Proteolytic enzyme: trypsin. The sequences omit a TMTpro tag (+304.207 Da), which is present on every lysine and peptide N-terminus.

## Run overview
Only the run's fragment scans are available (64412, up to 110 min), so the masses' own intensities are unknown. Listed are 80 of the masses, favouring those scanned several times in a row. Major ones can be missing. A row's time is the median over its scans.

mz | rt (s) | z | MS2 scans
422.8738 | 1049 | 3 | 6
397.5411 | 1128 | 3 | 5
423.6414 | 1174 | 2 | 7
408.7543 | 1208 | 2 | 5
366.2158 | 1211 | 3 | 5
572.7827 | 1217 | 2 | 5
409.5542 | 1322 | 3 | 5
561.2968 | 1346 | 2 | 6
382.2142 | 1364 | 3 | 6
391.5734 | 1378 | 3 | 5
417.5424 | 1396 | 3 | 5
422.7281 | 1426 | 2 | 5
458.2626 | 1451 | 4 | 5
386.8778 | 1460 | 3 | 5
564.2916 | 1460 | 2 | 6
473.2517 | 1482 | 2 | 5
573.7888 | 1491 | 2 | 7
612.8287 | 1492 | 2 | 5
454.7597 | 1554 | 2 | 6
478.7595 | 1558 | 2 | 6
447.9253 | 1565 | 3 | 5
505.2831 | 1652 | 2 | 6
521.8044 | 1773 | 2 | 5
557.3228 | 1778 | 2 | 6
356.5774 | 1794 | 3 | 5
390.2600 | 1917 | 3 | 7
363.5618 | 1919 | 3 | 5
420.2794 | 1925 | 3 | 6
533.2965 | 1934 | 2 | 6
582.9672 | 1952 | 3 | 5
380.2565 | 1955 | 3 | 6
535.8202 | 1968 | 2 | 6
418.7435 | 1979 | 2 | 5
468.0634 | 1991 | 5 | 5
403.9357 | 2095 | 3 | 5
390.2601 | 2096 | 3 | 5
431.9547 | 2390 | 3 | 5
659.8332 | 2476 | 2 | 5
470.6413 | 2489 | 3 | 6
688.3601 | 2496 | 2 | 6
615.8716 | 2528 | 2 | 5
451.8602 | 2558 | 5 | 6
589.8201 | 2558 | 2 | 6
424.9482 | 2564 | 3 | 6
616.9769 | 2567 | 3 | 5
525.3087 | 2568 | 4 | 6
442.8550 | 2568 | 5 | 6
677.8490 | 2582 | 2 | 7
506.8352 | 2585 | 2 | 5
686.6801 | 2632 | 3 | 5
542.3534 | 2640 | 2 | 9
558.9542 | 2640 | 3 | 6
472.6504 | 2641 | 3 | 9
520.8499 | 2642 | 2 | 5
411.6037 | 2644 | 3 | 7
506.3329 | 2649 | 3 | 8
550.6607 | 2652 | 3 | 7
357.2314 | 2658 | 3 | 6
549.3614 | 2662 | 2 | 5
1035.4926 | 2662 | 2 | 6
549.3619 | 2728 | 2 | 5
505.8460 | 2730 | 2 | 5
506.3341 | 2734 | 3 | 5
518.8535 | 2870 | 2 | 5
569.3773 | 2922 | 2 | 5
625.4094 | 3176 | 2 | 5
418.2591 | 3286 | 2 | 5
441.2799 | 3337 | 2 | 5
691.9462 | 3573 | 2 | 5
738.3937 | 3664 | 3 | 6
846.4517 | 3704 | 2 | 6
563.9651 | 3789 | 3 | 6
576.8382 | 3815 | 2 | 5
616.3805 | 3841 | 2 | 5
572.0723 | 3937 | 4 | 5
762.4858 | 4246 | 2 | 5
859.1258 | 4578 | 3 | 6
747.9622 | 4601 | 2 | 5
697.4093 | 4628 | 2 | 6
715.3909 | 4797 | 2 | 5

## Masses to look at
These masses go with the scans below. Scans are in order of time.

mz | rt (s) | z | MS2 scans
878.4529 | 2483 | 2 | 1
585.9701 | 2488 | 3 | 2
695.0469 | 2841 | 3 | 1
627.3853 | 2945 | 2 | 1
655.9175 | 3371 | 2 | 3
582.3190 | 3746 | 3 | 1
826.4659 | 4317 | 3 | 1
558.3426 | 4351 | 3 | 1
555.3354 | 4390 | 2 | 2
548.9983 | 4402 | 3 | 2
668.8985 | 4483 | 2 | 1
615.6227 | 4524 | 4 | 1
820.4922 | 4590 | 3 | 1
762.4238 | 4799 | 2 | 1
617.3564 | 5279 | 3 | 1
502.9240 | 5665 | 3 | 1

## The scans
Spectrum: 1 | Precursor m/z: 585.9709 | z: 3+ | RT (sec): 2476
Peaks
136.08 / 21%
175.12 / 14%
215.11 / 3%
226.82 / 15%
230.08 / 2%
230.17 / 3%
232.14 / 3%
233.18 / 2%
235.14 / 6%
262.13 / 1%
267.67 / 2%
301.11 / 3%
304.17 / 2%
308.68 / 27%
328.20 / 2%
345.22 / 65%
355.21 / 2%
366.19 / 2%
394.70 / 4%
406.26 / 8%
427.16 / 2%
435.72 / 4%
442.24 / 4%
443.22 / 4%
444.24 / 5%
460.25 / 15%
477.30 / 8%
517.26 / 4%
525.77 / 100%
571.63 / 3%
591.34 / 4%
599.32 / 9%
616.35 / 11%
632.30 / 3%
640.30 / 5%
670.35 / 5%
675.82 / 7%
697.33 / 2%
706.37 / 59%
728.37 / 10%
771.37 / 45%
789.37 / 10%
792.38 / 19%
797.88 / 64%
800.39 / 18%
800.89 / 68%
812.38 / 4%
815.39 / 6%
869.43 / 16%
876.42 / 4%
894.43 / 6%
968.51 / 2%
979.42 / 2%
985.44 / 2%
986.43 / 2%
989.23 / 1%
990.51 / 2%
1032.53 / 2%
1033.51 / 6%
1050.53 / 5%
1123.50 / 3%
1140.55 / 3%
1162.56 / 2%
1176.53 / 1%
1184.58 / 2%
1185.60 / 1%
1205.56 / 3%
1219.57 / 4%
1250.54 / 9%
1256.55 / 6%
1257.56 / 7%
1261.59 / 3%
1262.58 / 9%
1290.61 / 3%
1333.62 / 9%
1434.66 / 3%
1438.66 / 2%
Fragment matches: 175.12 -> y1+ +R, 232.14 -> y2+ +G, 345.22 -> y3+ +L, 460.25 -> y4+ +D, 616.35 -> y5+ +R, 308.68 -> y5++, 366.19 -> y6++ +D, 394.70 -> y7++ +G, 444.24 -> y8++ +V, 1050.53 -> y9+ +Y, 525.77 -> y9++, 640.30 -> y12++ +GGD, 675.82 -> y13++ +A, 406.26 -> b1+ +T, 477.30 -> b2+ +A, 591.34 -> b4+ +GG, 706.37 -> b5+ +D, 869.43 -> b6+ +Y, 968.51 -> b7+ +V, 1140.55 -> b9+ +GD, 215.11 -> y2-NH3+, 328.20 -> y3-NH3+, 442.24 -> y4-H2O+, 443.22 -> y4-NH3+, 599.32 -> y5-NH3+, 771.37 -> y7-NH3+, 435.72 -> y8-NH3++, 1032.53 -> y9-H2O+, 1033.51 -> y9-NH3+, 517.26 -> y9-NH3++, 1205.56 -> y11-NH3+, 1261.59 -> y12-H2O+, 1262.58 -> y12-NH3+, 1333.62 -> y13-NH3+, 230.08 -> internal GGD, 301.11 -> internal AGGD, 136.08 -> Y immonium
Ranking:
* TAGGDYVGDRDLGR, 99%

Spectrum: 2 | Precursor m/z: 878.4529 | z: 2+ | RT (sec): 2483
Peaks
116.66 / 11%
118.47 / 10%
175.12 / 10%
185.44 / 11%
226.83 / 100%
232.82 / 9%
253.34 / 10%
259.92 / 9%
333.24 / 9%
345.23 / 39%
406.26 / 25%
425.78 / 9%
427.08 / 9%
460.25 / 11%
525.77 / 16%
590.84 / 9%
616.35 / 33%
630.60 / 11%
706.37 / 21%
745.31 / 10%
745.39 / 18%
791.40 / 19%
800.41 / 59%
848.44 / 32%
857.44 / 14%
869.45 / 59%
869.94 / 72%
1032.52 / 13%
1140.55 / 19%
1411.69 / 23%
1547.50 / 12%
The same neutral mass as scan 1, in a different charge state and at about the same time. Shared peaks include that scan's b1+, b5+, b9+, y1+, y3+, y4+, y5+ and y9++.
Fragment matches: 175.12 -> y1+ +R, 345.23 -> y3+ +LG, 460.25 -> y4+ +D, 616.35 -> y5+ +R, 525.77 -> y9++, 406.26 -> b1+ +T, 706.37 -> b5+, 1140.55 -> b9+, 1411.69 -> b11+ +RD, 791.40 -> b13++ +LG, 1032.52 -> y9-H2O+, 869.94 -> prec-NH3++
Ranking:
* TAGGDYVGDRDLGR, 99%

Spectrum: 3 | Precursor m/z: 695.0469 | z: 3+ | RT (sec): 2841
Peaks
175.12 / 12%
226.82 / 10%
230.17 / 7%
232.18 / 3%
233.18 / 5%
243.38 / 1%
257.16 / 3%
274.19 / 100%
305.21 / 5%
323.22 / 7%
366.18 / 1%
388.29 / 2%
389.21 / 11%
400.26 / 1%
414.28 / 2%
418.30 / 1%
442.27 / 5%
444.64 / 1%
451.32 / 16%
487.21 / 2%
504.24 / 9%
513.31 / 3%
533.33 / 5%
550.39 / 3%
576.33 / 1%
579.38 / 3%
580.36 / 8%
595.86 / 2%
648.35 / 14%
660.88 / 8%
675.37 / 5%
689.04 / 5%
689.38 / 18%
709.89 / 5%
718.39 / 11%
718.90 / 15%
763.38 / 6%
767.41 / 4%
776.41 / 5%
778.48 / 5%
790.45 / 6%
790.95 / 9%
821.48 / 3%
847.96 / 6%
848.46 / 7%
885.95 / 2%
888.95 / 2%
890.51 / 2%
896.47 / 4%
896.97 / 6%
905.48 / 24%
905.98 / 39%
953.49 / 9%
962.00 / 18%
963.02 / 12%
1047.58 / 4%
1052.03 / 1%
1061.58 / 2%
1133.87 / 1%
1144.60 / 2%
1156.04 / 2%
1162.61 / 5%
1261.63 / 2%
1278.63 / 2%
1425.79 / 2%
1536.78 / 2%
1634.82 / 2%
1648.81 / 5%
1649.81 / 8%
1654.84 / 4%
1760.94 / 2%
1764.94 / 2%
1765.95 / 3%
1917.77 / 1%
Fragment matches: 175.12 -> y1+ +R, 274.19 -> y2+ +V, 389.21 -> y3+ +D, 504.24 -> y4+ +D, 660.88 -> y8++, 718.39 -> y9++ +D, 418.30 -> b1+ +L, 533.33 -> b2+ +D, 648.35 -> b3+ +D, 763.38 -> b4+ +D, 790.45 -> b8++, 847.96 -> b9++ +D, 905.48 -> b10++ +D, 257.16 -> y2-NH3+, 487.21 -> y4-NH3+, 709.89 -> y9-NH3++, 1648.81 -> y11-NH3+, 896.47 -> b10-H2O++, 896.97 -> b10-NH3++, 689.04 -> prec-H2O+++, 689.38 -> prec-NH3+++, 305.21 -> intact tag, 718.90 -> y9++ isotope, 790.95 -> b8++ isotope, 848.46 -> b9++ isotope, 905.98 -> b10++ isotope, 1649.81 -> y11-NH3+ isotope
Ranking:
* LDDDRIKDDDVR, 99%

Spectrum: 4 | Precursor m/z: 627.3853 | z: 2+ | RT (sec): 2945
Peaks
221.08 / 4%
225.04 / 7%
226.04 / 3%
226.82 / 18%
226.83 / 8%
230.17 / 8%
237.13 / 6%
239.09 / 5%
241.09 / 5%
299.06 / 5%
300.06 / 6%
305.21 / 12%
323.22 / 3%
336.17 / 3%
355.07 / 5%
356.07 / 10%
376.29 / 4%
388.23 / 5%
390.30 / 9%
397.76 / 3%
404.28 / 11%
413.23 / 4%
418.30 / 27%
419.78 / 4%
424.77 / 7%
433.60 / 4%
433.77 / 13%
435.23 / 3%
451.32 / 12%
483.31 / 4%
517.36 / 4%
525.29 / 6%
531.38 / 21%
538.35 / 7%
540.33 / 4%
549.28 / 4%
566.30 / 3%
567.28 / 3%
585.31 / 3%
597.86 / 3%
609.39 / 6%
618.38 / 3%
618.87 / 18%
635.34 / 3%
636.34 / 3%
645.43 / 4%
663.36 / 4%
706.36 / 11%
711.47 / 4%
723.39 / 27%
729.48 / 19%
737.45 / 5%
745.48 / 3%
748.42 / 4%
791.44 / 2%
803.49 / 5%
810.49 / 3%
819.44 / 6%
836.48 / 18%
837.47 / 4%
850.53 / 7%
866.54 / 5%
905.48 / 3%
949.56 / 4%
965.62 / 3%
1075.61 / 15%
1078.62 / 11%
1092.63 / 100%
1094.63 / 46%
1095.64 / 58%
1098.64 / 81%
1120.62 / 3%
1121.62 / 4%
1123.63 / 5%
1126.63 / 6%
Fragment matches: 388.23 -> y3+ +VNR, 525.29 -> y4+ +H, 723.39 -> y6+ +PT, 836.48 -> y7+ +L, 418.30 -> b1+ +L, 531.38 -> b2+ +L, 729.48 -> b4+ +PT, 866.54 -> b5+ +H, 433.77 -> b5++, 965.62 -> b6+ +V, 483.31 -> b6++, 540.33 -> b7++ +N, 706.36 -> y6-NH3+, 819.44 -> y7-NH3+, 711.47 -> b4-H2O+, 424.77 -> b5-H2O++, 390.30 -> a1+, 618.38 -> prec-H2O++, 618.87 -> prec-NH3++, 336.17 -> internal PTH, 435.23 -> internal PTHV, 549.28 -> internal PTHVN, 305.21 -> intact tag
Ranking:
* LLPTHVNR, 99%

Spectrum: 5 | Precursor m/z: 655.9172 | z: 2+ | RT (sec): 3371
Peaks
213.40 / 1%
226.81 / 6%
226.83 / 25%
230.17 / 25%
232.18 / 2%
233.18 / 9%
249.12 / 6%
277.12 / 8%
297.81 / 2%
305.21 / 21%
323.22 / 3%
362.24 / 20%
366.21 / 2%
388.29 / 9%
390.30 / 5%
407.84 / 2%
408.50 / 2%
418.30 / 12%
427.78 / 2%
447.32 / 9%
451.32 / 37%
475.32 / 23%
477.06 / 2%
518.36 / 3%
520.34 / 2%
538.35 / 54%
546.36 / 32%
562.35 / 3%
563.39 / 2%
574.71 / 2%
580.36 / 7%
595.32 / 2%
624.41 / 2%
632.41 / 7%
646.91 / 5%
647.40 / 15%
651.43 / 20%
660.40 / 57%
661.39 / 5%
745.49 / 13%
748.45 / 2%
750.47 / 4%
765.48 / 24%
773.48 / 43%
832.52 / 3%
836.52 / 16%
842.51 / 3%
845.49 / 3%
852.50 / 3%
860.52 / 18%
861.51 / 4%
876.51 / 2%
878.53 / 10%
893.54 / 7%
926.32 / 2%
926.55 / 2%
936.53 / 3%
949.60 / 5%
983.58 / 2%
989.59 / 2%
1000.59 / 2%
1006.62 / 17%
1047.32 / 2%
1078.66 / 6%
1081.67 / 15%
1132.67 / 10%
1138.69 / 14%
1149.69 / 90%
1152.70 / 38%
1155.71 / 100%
Fragment matches: 451.32 -> y1+ +K, 538.35 -> y2+ +S, 651.43 -> y3+ +I, 765.48 -> y4+ +N, 836.52 -> y5+ +A, 949.60 -> y6+ +L, 362.24 -> b1+ +G, 475.32 -> b2+ +L, 546.36 -> b3+ +A, 660.40 -> b4+ +N, 773.48 -> b5+ +I, 860.52 -> b6+ +S, 520.34 -> y2-H2O+, 748.45 -> y4-NH3+, 842.51 -> b6-H2O+, 447.32 -> a2+, 518.36 -> a3+, 632.41 -> a4+, 745.49 -> a5+, 832.52 -> a6+, 646.91 -> prec-H2O++, 647.40 -> prec-NH3++, 305.21 -> intact tag
Ranking:
* GLANISK, 99%

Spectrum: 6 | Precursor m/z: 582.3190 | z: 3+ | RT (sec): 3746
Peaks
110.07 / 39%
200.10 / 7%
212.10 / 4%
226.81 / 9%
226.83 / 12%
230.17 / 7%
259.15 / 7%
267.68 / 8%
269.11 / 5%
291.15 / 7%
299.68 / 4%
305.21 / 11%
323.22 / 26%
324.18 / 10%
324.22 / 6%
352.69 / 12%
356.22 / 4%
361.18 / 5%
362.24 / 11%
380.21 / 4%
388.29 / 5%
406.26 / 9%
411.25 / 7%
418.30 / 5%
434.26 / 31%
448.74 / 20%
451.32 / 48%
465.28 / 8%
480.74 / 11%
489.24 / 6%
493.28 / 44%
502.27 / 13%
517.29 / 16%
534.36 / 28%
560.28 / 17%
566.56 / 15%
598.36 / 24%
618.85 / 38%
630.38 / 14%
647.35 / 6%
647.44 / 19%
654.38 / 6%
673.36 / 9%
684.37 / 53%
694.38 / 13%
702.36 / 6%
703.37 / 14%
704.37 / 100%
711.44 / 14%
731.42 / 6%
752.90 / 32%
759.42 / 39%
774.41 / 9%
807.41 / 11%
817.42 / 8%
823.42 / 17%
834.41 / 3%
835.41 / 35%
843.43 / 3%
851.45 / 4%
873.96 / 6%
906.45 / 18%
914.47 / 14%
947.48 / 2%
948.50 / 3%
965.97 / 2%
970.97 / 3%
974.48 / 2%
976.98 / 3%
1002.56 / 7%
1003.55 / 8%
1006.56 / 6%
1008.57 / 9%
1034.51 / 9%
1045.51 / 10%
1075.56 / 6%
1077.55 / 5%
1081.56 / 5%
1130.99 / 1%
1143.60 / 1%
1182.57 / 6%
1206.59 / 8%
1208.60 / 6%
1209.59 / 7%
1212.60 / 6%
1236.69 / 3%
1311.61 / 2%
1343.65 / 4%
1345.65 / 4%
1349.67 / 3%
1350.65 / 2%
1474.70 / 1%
Fragment matches: 451.32 -> y1+ +K, 598.36 -> y2+ +M[Oxidation], 299.68 -> y2++, 711.44 -> y3+ +L, 356.22 -> y3++, 362.24 -> b1+ +G, 493.28 -> b2+ +M, 647.35 -> b4+ +PG, 704.37 -> b5+ +G, 835.41 -> b6+ +M, 906.45 -> b7+ +A, 1034.51 -> b8+ +Q, 534.36 -> y2-CH4SO+, 267.68 -> y2-CH4SO++, 647.44 -> y3-CH4SO+, 324.22 -> y3-CH4SO++, 465.28 -> a2+, 807.41 -> a6+, 212.10 -> internal PGG, 305.21 -> intact tag
Ranking:
* GMPGGMAQLM[Oxidation]K, 99%

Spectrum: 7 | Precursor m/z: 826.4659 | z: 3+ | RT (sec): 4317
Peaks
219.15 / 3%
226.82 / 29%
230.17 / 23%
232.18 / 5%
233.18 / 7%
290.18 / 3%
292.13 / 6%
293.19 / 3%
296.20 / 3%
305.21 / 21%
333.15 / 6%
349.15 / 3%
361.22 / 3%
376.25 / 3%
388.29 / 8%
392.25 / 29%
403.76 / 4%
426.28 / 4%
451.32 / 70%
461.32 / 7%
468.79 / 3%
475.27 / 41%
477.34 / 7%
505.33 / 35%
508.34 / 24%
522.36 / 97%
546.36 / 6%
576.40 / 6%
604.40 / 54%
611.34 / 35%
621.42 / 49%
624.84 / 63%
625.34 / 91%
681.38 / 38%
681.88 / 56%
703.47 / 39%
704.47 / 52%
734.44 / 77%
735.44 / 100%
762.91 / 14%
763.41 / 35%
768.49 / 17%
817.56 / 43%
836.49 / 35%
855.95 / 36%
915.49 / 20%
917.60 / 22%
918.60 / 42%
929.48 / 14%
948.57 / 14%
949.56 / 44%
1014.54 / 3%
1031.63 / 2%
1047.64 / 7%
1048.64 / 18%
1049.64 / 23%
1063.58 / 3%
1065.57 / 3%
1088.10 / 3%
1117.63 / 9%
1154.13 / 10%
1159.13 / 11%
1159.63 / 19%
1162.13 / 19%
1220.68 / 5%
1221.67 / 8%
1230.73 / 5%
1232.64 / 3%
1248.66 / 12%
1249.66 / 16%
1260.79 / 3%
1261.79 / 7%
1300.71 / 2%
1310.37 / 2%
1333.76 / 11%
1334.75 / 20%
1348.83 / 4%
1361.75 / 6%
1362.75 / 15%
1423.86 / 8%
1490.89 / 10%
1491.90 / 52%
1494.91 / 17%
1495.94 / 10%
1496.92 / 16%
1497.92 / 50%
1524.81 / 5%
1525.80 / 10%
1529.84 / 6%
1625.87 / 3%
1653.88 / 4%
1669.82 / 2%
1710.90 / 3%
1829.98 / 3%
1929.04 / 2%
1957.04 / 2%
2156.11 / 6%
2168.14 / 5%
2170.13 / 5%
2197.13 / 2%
Fragment matches: 451.32 -> y1+ +K, 522.36 -> y2+ +A, 621.42 -> y3+ +V, 768.49 -> y4+ +F, 461.32 -> b1+ +R, 361.22 -> b3++ +YP, 475.27 -> b5++ +LD, 1063.58 -> b6+ +N, 1248.66 -> b8+ +GQ, 624.84 -> b8++, 1361.75 -> b9+ +L, 681.38 -> b9++, 1524.81 -> b10+ +Y, 762.91 -> b10++, 505.33 -> y2-NH3+, 604.40 -> y3-NH3+, 1625.87 -> y12-H2O+, 1220.68 -> a8+, 1333.76 -> a9+, 333.15 -> internal QGF, 349.15 -> internal YQG, 305.21 -> intact tag, 625.34 -> b8++ isotope, 681.88 -> b9++ isotope, 1249.66 -> b8+ isotope
Ranking:
* RYPLDNGQLYQGFVAK, 99%

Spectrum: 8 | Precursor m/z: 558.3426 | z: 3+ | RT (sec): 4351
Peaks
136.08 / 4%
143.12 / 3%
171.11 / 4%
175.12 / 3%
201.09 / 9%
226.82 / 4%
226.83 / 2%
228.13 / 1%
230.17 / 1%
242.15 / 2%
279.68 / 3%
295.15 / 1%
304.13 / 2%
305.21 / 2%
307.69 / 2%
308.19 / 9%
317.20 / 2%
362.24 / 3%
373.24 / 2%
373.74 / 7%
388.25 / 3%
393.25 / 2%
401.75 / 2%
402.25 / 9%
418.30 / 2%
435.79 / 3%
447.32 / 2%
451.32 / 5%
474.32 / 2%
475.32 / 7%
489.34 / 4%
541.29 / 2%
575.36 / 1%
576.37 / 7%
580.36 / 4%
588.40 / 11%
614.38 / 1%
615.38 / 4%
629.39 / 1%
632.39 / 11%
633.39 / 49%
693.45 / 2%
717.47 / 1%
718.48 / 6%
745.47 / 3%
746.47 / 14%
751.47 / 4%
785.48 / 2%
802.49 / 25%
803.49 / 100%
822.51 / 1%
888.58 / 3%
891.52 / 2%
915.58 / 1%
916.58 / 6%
Fragment matches: 451.32 -> y1+ +K, 580.36 -> y2+ +E, 693.45 -> y3+ +L, 489.34 -> b2+ +AI, 588.40 -> b3+ +V, 751.47 -> b4+ +Y, 822.51 -> b5+ +A, 746.47 -> y4-H2O+, 373.74 -> y4-H2O++, 891.52 -> b6-H2O+, 136.08 -> Y immonium, 305.21 -> intact tag
Ranking:
* AIVYASALEK, 98%

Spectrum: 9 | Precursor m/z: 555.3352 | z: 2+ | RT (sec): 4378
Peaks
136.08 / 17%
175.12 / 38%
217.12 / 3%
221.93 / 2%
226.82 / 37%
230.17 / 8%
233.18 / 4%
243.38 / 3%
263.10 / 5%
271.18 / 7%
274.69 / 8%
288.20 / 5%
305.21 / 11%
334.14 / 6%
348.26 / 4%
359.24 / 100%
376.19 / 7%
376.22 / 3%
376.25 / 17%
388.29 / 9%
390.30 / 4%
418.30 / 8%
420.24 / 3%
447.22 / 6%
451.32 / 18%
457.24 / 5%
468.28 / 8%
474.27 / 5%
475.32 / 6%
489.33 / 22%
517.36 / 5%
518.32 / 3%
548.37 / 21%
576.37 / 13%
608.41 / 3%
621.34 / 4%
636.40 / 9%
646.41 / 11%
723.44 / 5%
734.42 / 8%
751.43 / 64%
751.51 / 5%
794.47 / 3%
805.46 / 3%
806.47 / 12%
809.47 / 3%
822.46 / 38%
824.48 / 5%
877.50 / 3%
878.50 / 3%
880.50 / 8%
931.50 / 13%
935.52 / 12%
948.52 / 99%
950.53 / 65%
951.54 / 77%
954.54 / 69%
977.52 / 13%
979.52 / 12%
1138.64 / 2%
Fragment matches: 175.12 -> y1+ +R, 288.20 -> y2+ +I, 359.24 -> y3+ +A, 474.27 -> y4+ +D, 621.34 -> y5+ +F, 734.42 -> y6+ +L, 376.25 -> b1+ +A, 489.33 -> b2+ +L, 636.40 -> b3+ +F, 751.43 -> b4+ +D, 822.46 -> b5+ +A, 271.18 -> y2-NH3+, 457.24 -> y4-NH3+, 348.26 -> a1+, 608.41 -> a3+, 723.44 -> a4+, 794.47 -> a5+, 334.14 -> internal FDA, 376.19 -> internal LFD, 447.22 -> internal LFDA, 305.21 -> intact tag
Ranking:
* ALFDAIR, 99%

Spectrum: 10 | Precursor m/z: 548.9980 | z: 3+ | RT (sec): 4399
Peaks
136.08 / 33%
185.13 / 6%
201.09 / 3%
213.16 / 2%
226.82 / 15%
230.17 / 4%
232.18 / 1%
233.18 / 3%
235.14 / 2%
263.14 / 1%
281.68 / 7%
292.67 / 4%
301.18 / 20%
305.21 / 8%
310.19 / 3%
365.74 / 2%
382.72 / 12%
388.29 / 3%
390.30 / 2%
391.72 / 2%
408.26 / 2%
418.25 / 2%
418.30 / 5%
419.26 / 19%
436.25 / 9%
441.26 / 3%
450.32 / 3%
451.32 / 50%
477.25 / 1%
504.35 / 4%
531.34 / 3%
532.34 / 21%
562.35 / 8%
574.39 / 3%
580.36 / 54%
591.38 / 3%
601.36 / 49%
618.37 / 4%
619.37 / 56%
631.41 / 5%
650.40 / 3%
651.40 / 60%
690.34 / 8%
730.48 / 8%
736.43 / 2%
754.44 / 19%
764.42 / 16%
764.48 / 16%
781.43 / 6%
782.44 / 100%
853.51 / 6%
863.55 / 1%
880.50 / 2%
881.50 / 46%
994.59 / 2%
Fragment matches: 451.32 -> y1+ +K, 580.36 -> y2+ +E, 651.40 -> y3+ +A, 764.48 -> y4+ +L, 863.55 -> y5+ +V, 419.26 -> b1+ +N, 532.34 -> b2+ +L, 619.37 -> b3+ +S, 782.44 -> b4+ +Y, 881.50 -> b5+ +V, 994.59 -> b6+ +L, 562.35 -> y2-H2O+, 281.68 -> y2-H2O++, 601.36 -> b3-H2O+, 764.42 -> b4-H2O+, 504.35 -> a2+, 591.38 -> a3+, 754.44 -> a4+, 853.51 -> a5+, 185.13 -> internal LA, 201.09 -> internal AE, 213.16 -> internal VL, 235.14 -> internal YV-CO, 263.14 -> internal YV, 136.08 -> Y immonium, 305.21 -> intact tag
Ranking:
* NLSYVLAEK, 99%

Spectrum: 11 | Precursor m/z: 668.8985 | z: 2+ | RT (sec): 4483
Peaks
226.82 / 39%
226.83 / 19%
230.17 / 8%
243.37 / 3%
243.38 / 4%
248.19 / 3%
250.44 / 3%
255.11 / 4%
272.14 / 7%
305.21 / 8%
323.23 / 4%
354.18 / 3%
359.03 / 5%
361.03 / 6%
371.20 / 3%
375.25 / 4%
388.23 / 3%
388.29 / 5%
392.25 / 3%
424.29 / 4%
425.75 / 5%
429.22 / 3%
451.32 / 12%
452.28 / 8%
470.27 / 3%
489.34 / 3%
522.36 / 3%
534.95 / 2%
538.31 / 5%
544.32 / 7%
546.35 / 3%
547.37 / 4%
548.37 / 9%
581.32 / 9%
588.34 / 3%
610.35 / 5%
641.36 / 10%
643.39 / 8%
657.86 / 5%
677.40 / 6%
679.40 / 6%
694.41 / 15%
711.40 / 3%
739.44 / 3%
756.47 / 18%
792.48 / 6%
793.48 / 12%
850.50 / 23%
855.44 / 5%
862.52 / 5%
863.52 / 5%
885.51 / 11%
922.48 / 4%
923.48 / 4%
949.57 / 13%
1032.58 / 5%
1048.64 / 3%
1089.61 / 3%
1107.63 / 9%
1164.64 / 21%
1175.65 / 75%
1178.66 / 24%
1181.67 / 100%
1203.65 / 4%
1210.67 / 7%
Fragment matches: 388.23 -> y3+ +VNR, 544.32 -> y5+ +GV, 643.39 -> y6+ +V, 756.47 -> y7+ +L, 885.51 -> y8+ +E, 452.28 -> b1+ +F, 581.32 -> b2+ +E, 694.41 -> b3+ +L, 793.48 -> b4+ +V, 850.50 -> b5+ +G, 949.57 -> b6+ +V, 1048.64 -> b7+ +V, 272.14 -> y2-NH3+, 371.20 -> y3-NH3+, 470.27 -> y4-NH3+, 739.44 -> y7-NH3+, 424.29 -> a1+, 305.21 -> intact tag
Ranking:
* FELVGVVNR, 99%

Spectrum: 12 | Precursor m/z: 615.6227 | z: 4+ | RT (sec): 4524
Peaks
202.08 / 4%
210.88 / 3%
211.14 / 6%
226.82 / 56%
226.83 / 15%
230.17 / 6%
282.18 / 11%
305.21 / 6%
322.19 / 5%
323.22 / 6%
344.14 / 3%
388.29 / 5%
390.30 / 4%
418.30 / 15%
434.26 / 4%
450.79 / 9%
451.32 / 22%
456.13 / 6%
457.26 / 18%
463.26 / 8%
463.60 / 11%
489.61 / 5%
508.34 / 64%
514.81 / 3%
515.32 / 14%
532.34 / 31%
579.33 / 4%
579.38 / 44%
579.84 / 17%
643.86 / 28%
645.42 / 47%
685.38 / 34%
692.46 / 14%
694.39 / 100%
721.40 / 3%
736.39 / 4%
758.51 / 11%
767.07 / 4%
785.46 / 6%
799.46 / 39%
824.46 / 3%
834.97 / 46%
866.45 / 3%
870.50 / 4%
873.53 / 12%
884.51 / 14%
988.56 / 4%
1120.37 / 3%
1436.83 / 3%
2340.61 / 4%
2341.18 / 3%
Fragment matches: 451.32 -> y1+ +K, 508.34 -> y2+ +G, 579.38 -> y3+ +A, 692.46 -> y4+ +I, 450.79 -> b2++ +YK, 515.32 -> b3++ +Q[Deamidated], 579.84 -> b4++ +E, 643.86 -> b5++ +Q, 694.39 -> b6++ +T, 799.46 -> b8++ +PL, 834.97 -> b9++ +A, 884.51 -> b10++ +V, 685.38 -> b6-H2O++, 211.14 -> internal PL, 282.18 -> internal PLA, 305.21 -> intact tag
Ranking:
* YKQ[Deamidated]EQTPLAVIAGK, 98%

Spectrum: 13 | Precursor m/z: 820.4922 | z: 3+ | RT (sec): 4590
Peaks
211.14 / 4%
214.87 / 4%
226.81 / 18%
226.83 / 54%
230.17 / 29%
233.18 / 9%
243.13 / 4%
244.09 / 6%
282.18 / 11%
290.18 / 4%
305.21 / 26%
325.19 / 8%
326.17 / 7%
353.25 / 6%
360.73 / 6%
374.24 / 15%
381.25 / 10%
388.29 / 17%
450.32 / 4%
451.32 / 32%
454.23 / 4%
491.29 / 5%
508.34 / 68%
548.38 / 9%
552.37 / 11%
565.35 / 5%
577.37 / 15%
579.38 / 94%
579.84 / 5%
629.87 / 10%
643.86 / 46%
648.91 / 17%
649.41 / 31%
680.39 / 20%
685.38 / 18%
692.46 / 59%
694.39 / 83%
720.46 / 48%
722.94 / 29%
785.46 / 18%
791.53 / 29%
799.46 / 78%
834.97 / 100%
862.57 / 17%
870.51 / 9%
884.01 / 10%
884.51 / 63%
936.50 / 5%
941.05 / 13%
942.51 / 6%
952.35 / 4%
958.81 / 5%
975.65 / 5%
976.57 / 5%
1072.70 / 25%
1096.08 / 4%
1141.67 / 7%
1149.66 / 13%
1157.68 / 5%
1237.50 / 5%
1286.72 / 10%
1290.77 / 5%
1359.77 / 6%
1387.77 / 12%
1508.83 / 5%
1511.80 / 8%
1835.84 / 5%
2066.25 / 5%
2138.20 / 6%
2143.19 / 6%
The same neutral mass as scan 12, in a different charge state. A modification may sit on another residue here, which would move the fragments between the two sites. Recurring here: that scan's b6++, b8++, b9++, b10++, y1+, y2+, y3+ and y4+.
Fragment matches: 451.32 -> y1+ +K, 508.34 -> y2+ +G, 579.38 -> y3+ +A, 692.46 -> y4+ +I, 791.53 -> y5+ +V, 862.57 -> y6+ +A, 975.65 -> y7+ +L, 1072.70 -> y8+ +P, 1157.68 -> b4+, 1286.72 -> b5+ +Q[Deamidated], 643.86 -> b5++, 1387.77 -> b6+ +T, 694.39 -> b6++, 799.46 -> b8++ +PL, 834.97 -> b9++ +A, 884.51 -> b10++ +V, 941.05 -> b11++ +I, 976.57 -> b12++ +A, 685.38 -> b6-H2O++, 1359.77 -> a6+, 211.14 -> internal PL, 282.18 -> internal PLA, 381.25 -> internal PLAV, 305.21 -> intact tag
Ranking:
* YKQEQ[Deamidated]TPLAVIAGK, 75%
* YKQ[Deamidated]EQTPLAVIAGK, 20%

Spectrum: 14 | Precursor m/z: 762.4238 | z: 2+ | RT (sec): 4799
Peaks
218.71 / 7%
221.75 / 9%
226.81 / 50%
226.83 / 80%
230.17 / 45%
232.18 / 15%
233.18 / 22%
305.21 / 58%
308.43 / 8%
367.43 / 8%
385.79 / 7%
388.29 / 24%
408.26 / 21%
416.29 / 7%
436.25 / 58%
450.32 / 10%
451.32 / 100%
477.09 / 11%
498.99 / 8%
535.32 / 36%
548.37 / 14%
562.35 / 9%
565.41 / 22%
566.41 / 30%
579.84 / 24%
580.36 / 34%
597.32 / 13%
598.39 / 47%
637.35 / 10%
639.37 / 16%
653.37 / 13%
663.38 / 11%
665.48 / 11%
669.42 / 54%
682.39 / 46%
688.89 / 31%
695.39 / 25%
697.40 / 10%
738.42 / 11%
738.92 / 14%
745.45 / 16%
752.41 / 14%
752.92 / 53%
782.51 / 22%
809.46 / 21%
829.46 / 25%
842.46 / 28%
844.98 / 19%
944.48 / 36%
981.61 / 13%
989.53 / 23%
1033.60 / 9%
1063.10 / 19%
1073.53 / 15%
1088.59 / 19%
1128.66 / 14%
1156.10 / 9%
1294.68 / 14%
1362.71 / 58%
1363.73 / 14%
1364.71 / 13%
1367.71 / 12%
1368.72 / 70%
Fragment matches: 451.32 -> y1+ +K, 580.36 -> y2+ +E, 695.39 -> y3+ +D, 842.46 -> y4+ +F, 989.53 -> y5+ +F, 1088.59 -> y6+ +V, 436.25 -> b1+ +M, 535.32 -> b2+ +V, 682.39 -> b3+ +F, 829.46 -> b4+ +F, 944.48 -> b5+ +D, 1073.53 -> b6+ +E, 562.35 -> y2-H2O+, 408.26 -> a1+, 305.21 -> intact tag
Ranking:
* MVFFDEK, 99%

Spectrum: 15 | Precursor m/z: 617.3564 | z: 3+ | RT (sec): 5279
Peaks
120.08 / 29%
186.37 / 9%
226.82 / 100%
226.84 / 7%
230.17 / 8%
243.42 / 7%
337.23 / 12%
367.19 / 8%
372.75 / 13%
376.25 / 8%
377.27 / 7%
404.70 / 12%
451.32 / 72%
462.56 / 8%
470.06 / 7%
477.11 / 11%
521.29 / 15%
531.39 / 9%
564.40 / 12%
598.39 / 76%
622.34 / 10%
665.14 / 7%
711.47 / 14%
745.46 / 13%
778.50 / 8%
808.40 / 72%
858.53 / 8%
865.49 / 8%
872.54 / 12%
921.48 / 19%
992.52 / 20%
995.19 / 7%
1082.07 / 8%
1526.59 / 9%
Fragment matches: 451.32 -> y1+ +K, 598.39 -> y2+ +F, 711.47 -> y3+ +L, 858.53 -> y4+ +F, 521.29 -> b2+ +TN[Deamidated], 622.34 -> b3+ +T, 808.40 -> b5+ +EG, 921.48 -> b6+ +I, 992.52 -> b7+ +A, 120.08 -> F immonium
Ranking:
* TN[Deamidated]TEGIAFLFK, 98%

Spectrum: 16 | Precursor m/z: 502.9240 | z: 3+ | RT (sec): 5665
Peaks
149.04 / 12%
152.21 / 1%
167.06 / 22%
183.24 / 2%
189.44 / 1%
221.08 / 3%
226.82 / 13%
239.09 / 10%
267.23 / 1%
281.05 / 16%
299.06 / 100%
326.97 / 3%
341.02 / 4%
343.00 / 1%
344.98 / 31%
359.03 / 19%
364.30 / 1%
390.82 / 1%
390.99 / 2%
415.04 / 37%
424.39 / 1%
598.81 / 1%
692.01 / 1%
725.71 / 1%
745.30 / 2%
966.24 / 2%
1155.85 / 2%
Fragment matches: nothing assigned
Ranking: none found

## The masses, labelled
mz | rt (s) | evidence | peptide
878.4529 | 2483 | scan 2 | TAGGDYVGDRDLGR
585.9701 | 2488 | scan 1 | TAGGDYVGDRDLGR
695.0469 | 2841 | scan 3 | LDDDRIKDDDVR
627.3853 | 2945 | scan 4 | LLPTHVNR
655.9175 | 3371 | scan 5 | GLANISK
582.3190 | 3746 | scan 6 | GMPGGMAQLM[Oxidation]K
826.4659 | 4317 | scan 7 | RYPLDNGQLYQGFVAK
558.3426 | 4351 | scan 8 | AIVYASALEK
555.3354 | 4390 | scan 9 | ALFDAIR
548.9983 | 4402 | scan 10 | NLSYVLAEK
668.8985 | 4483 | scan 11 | FELVGVVNR
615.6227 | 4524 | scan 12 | YKQ[Deamidated]EQTPLAVIAGK
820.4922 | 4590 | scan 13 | YKQEQ[Deamidated]TPLAVIAGK (site uncertain)
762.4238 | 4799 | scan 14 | MVFFDEK
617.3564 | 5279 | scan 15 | TN[Deamidated]TEGIAFLFK
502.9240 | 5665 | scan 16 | unlabelled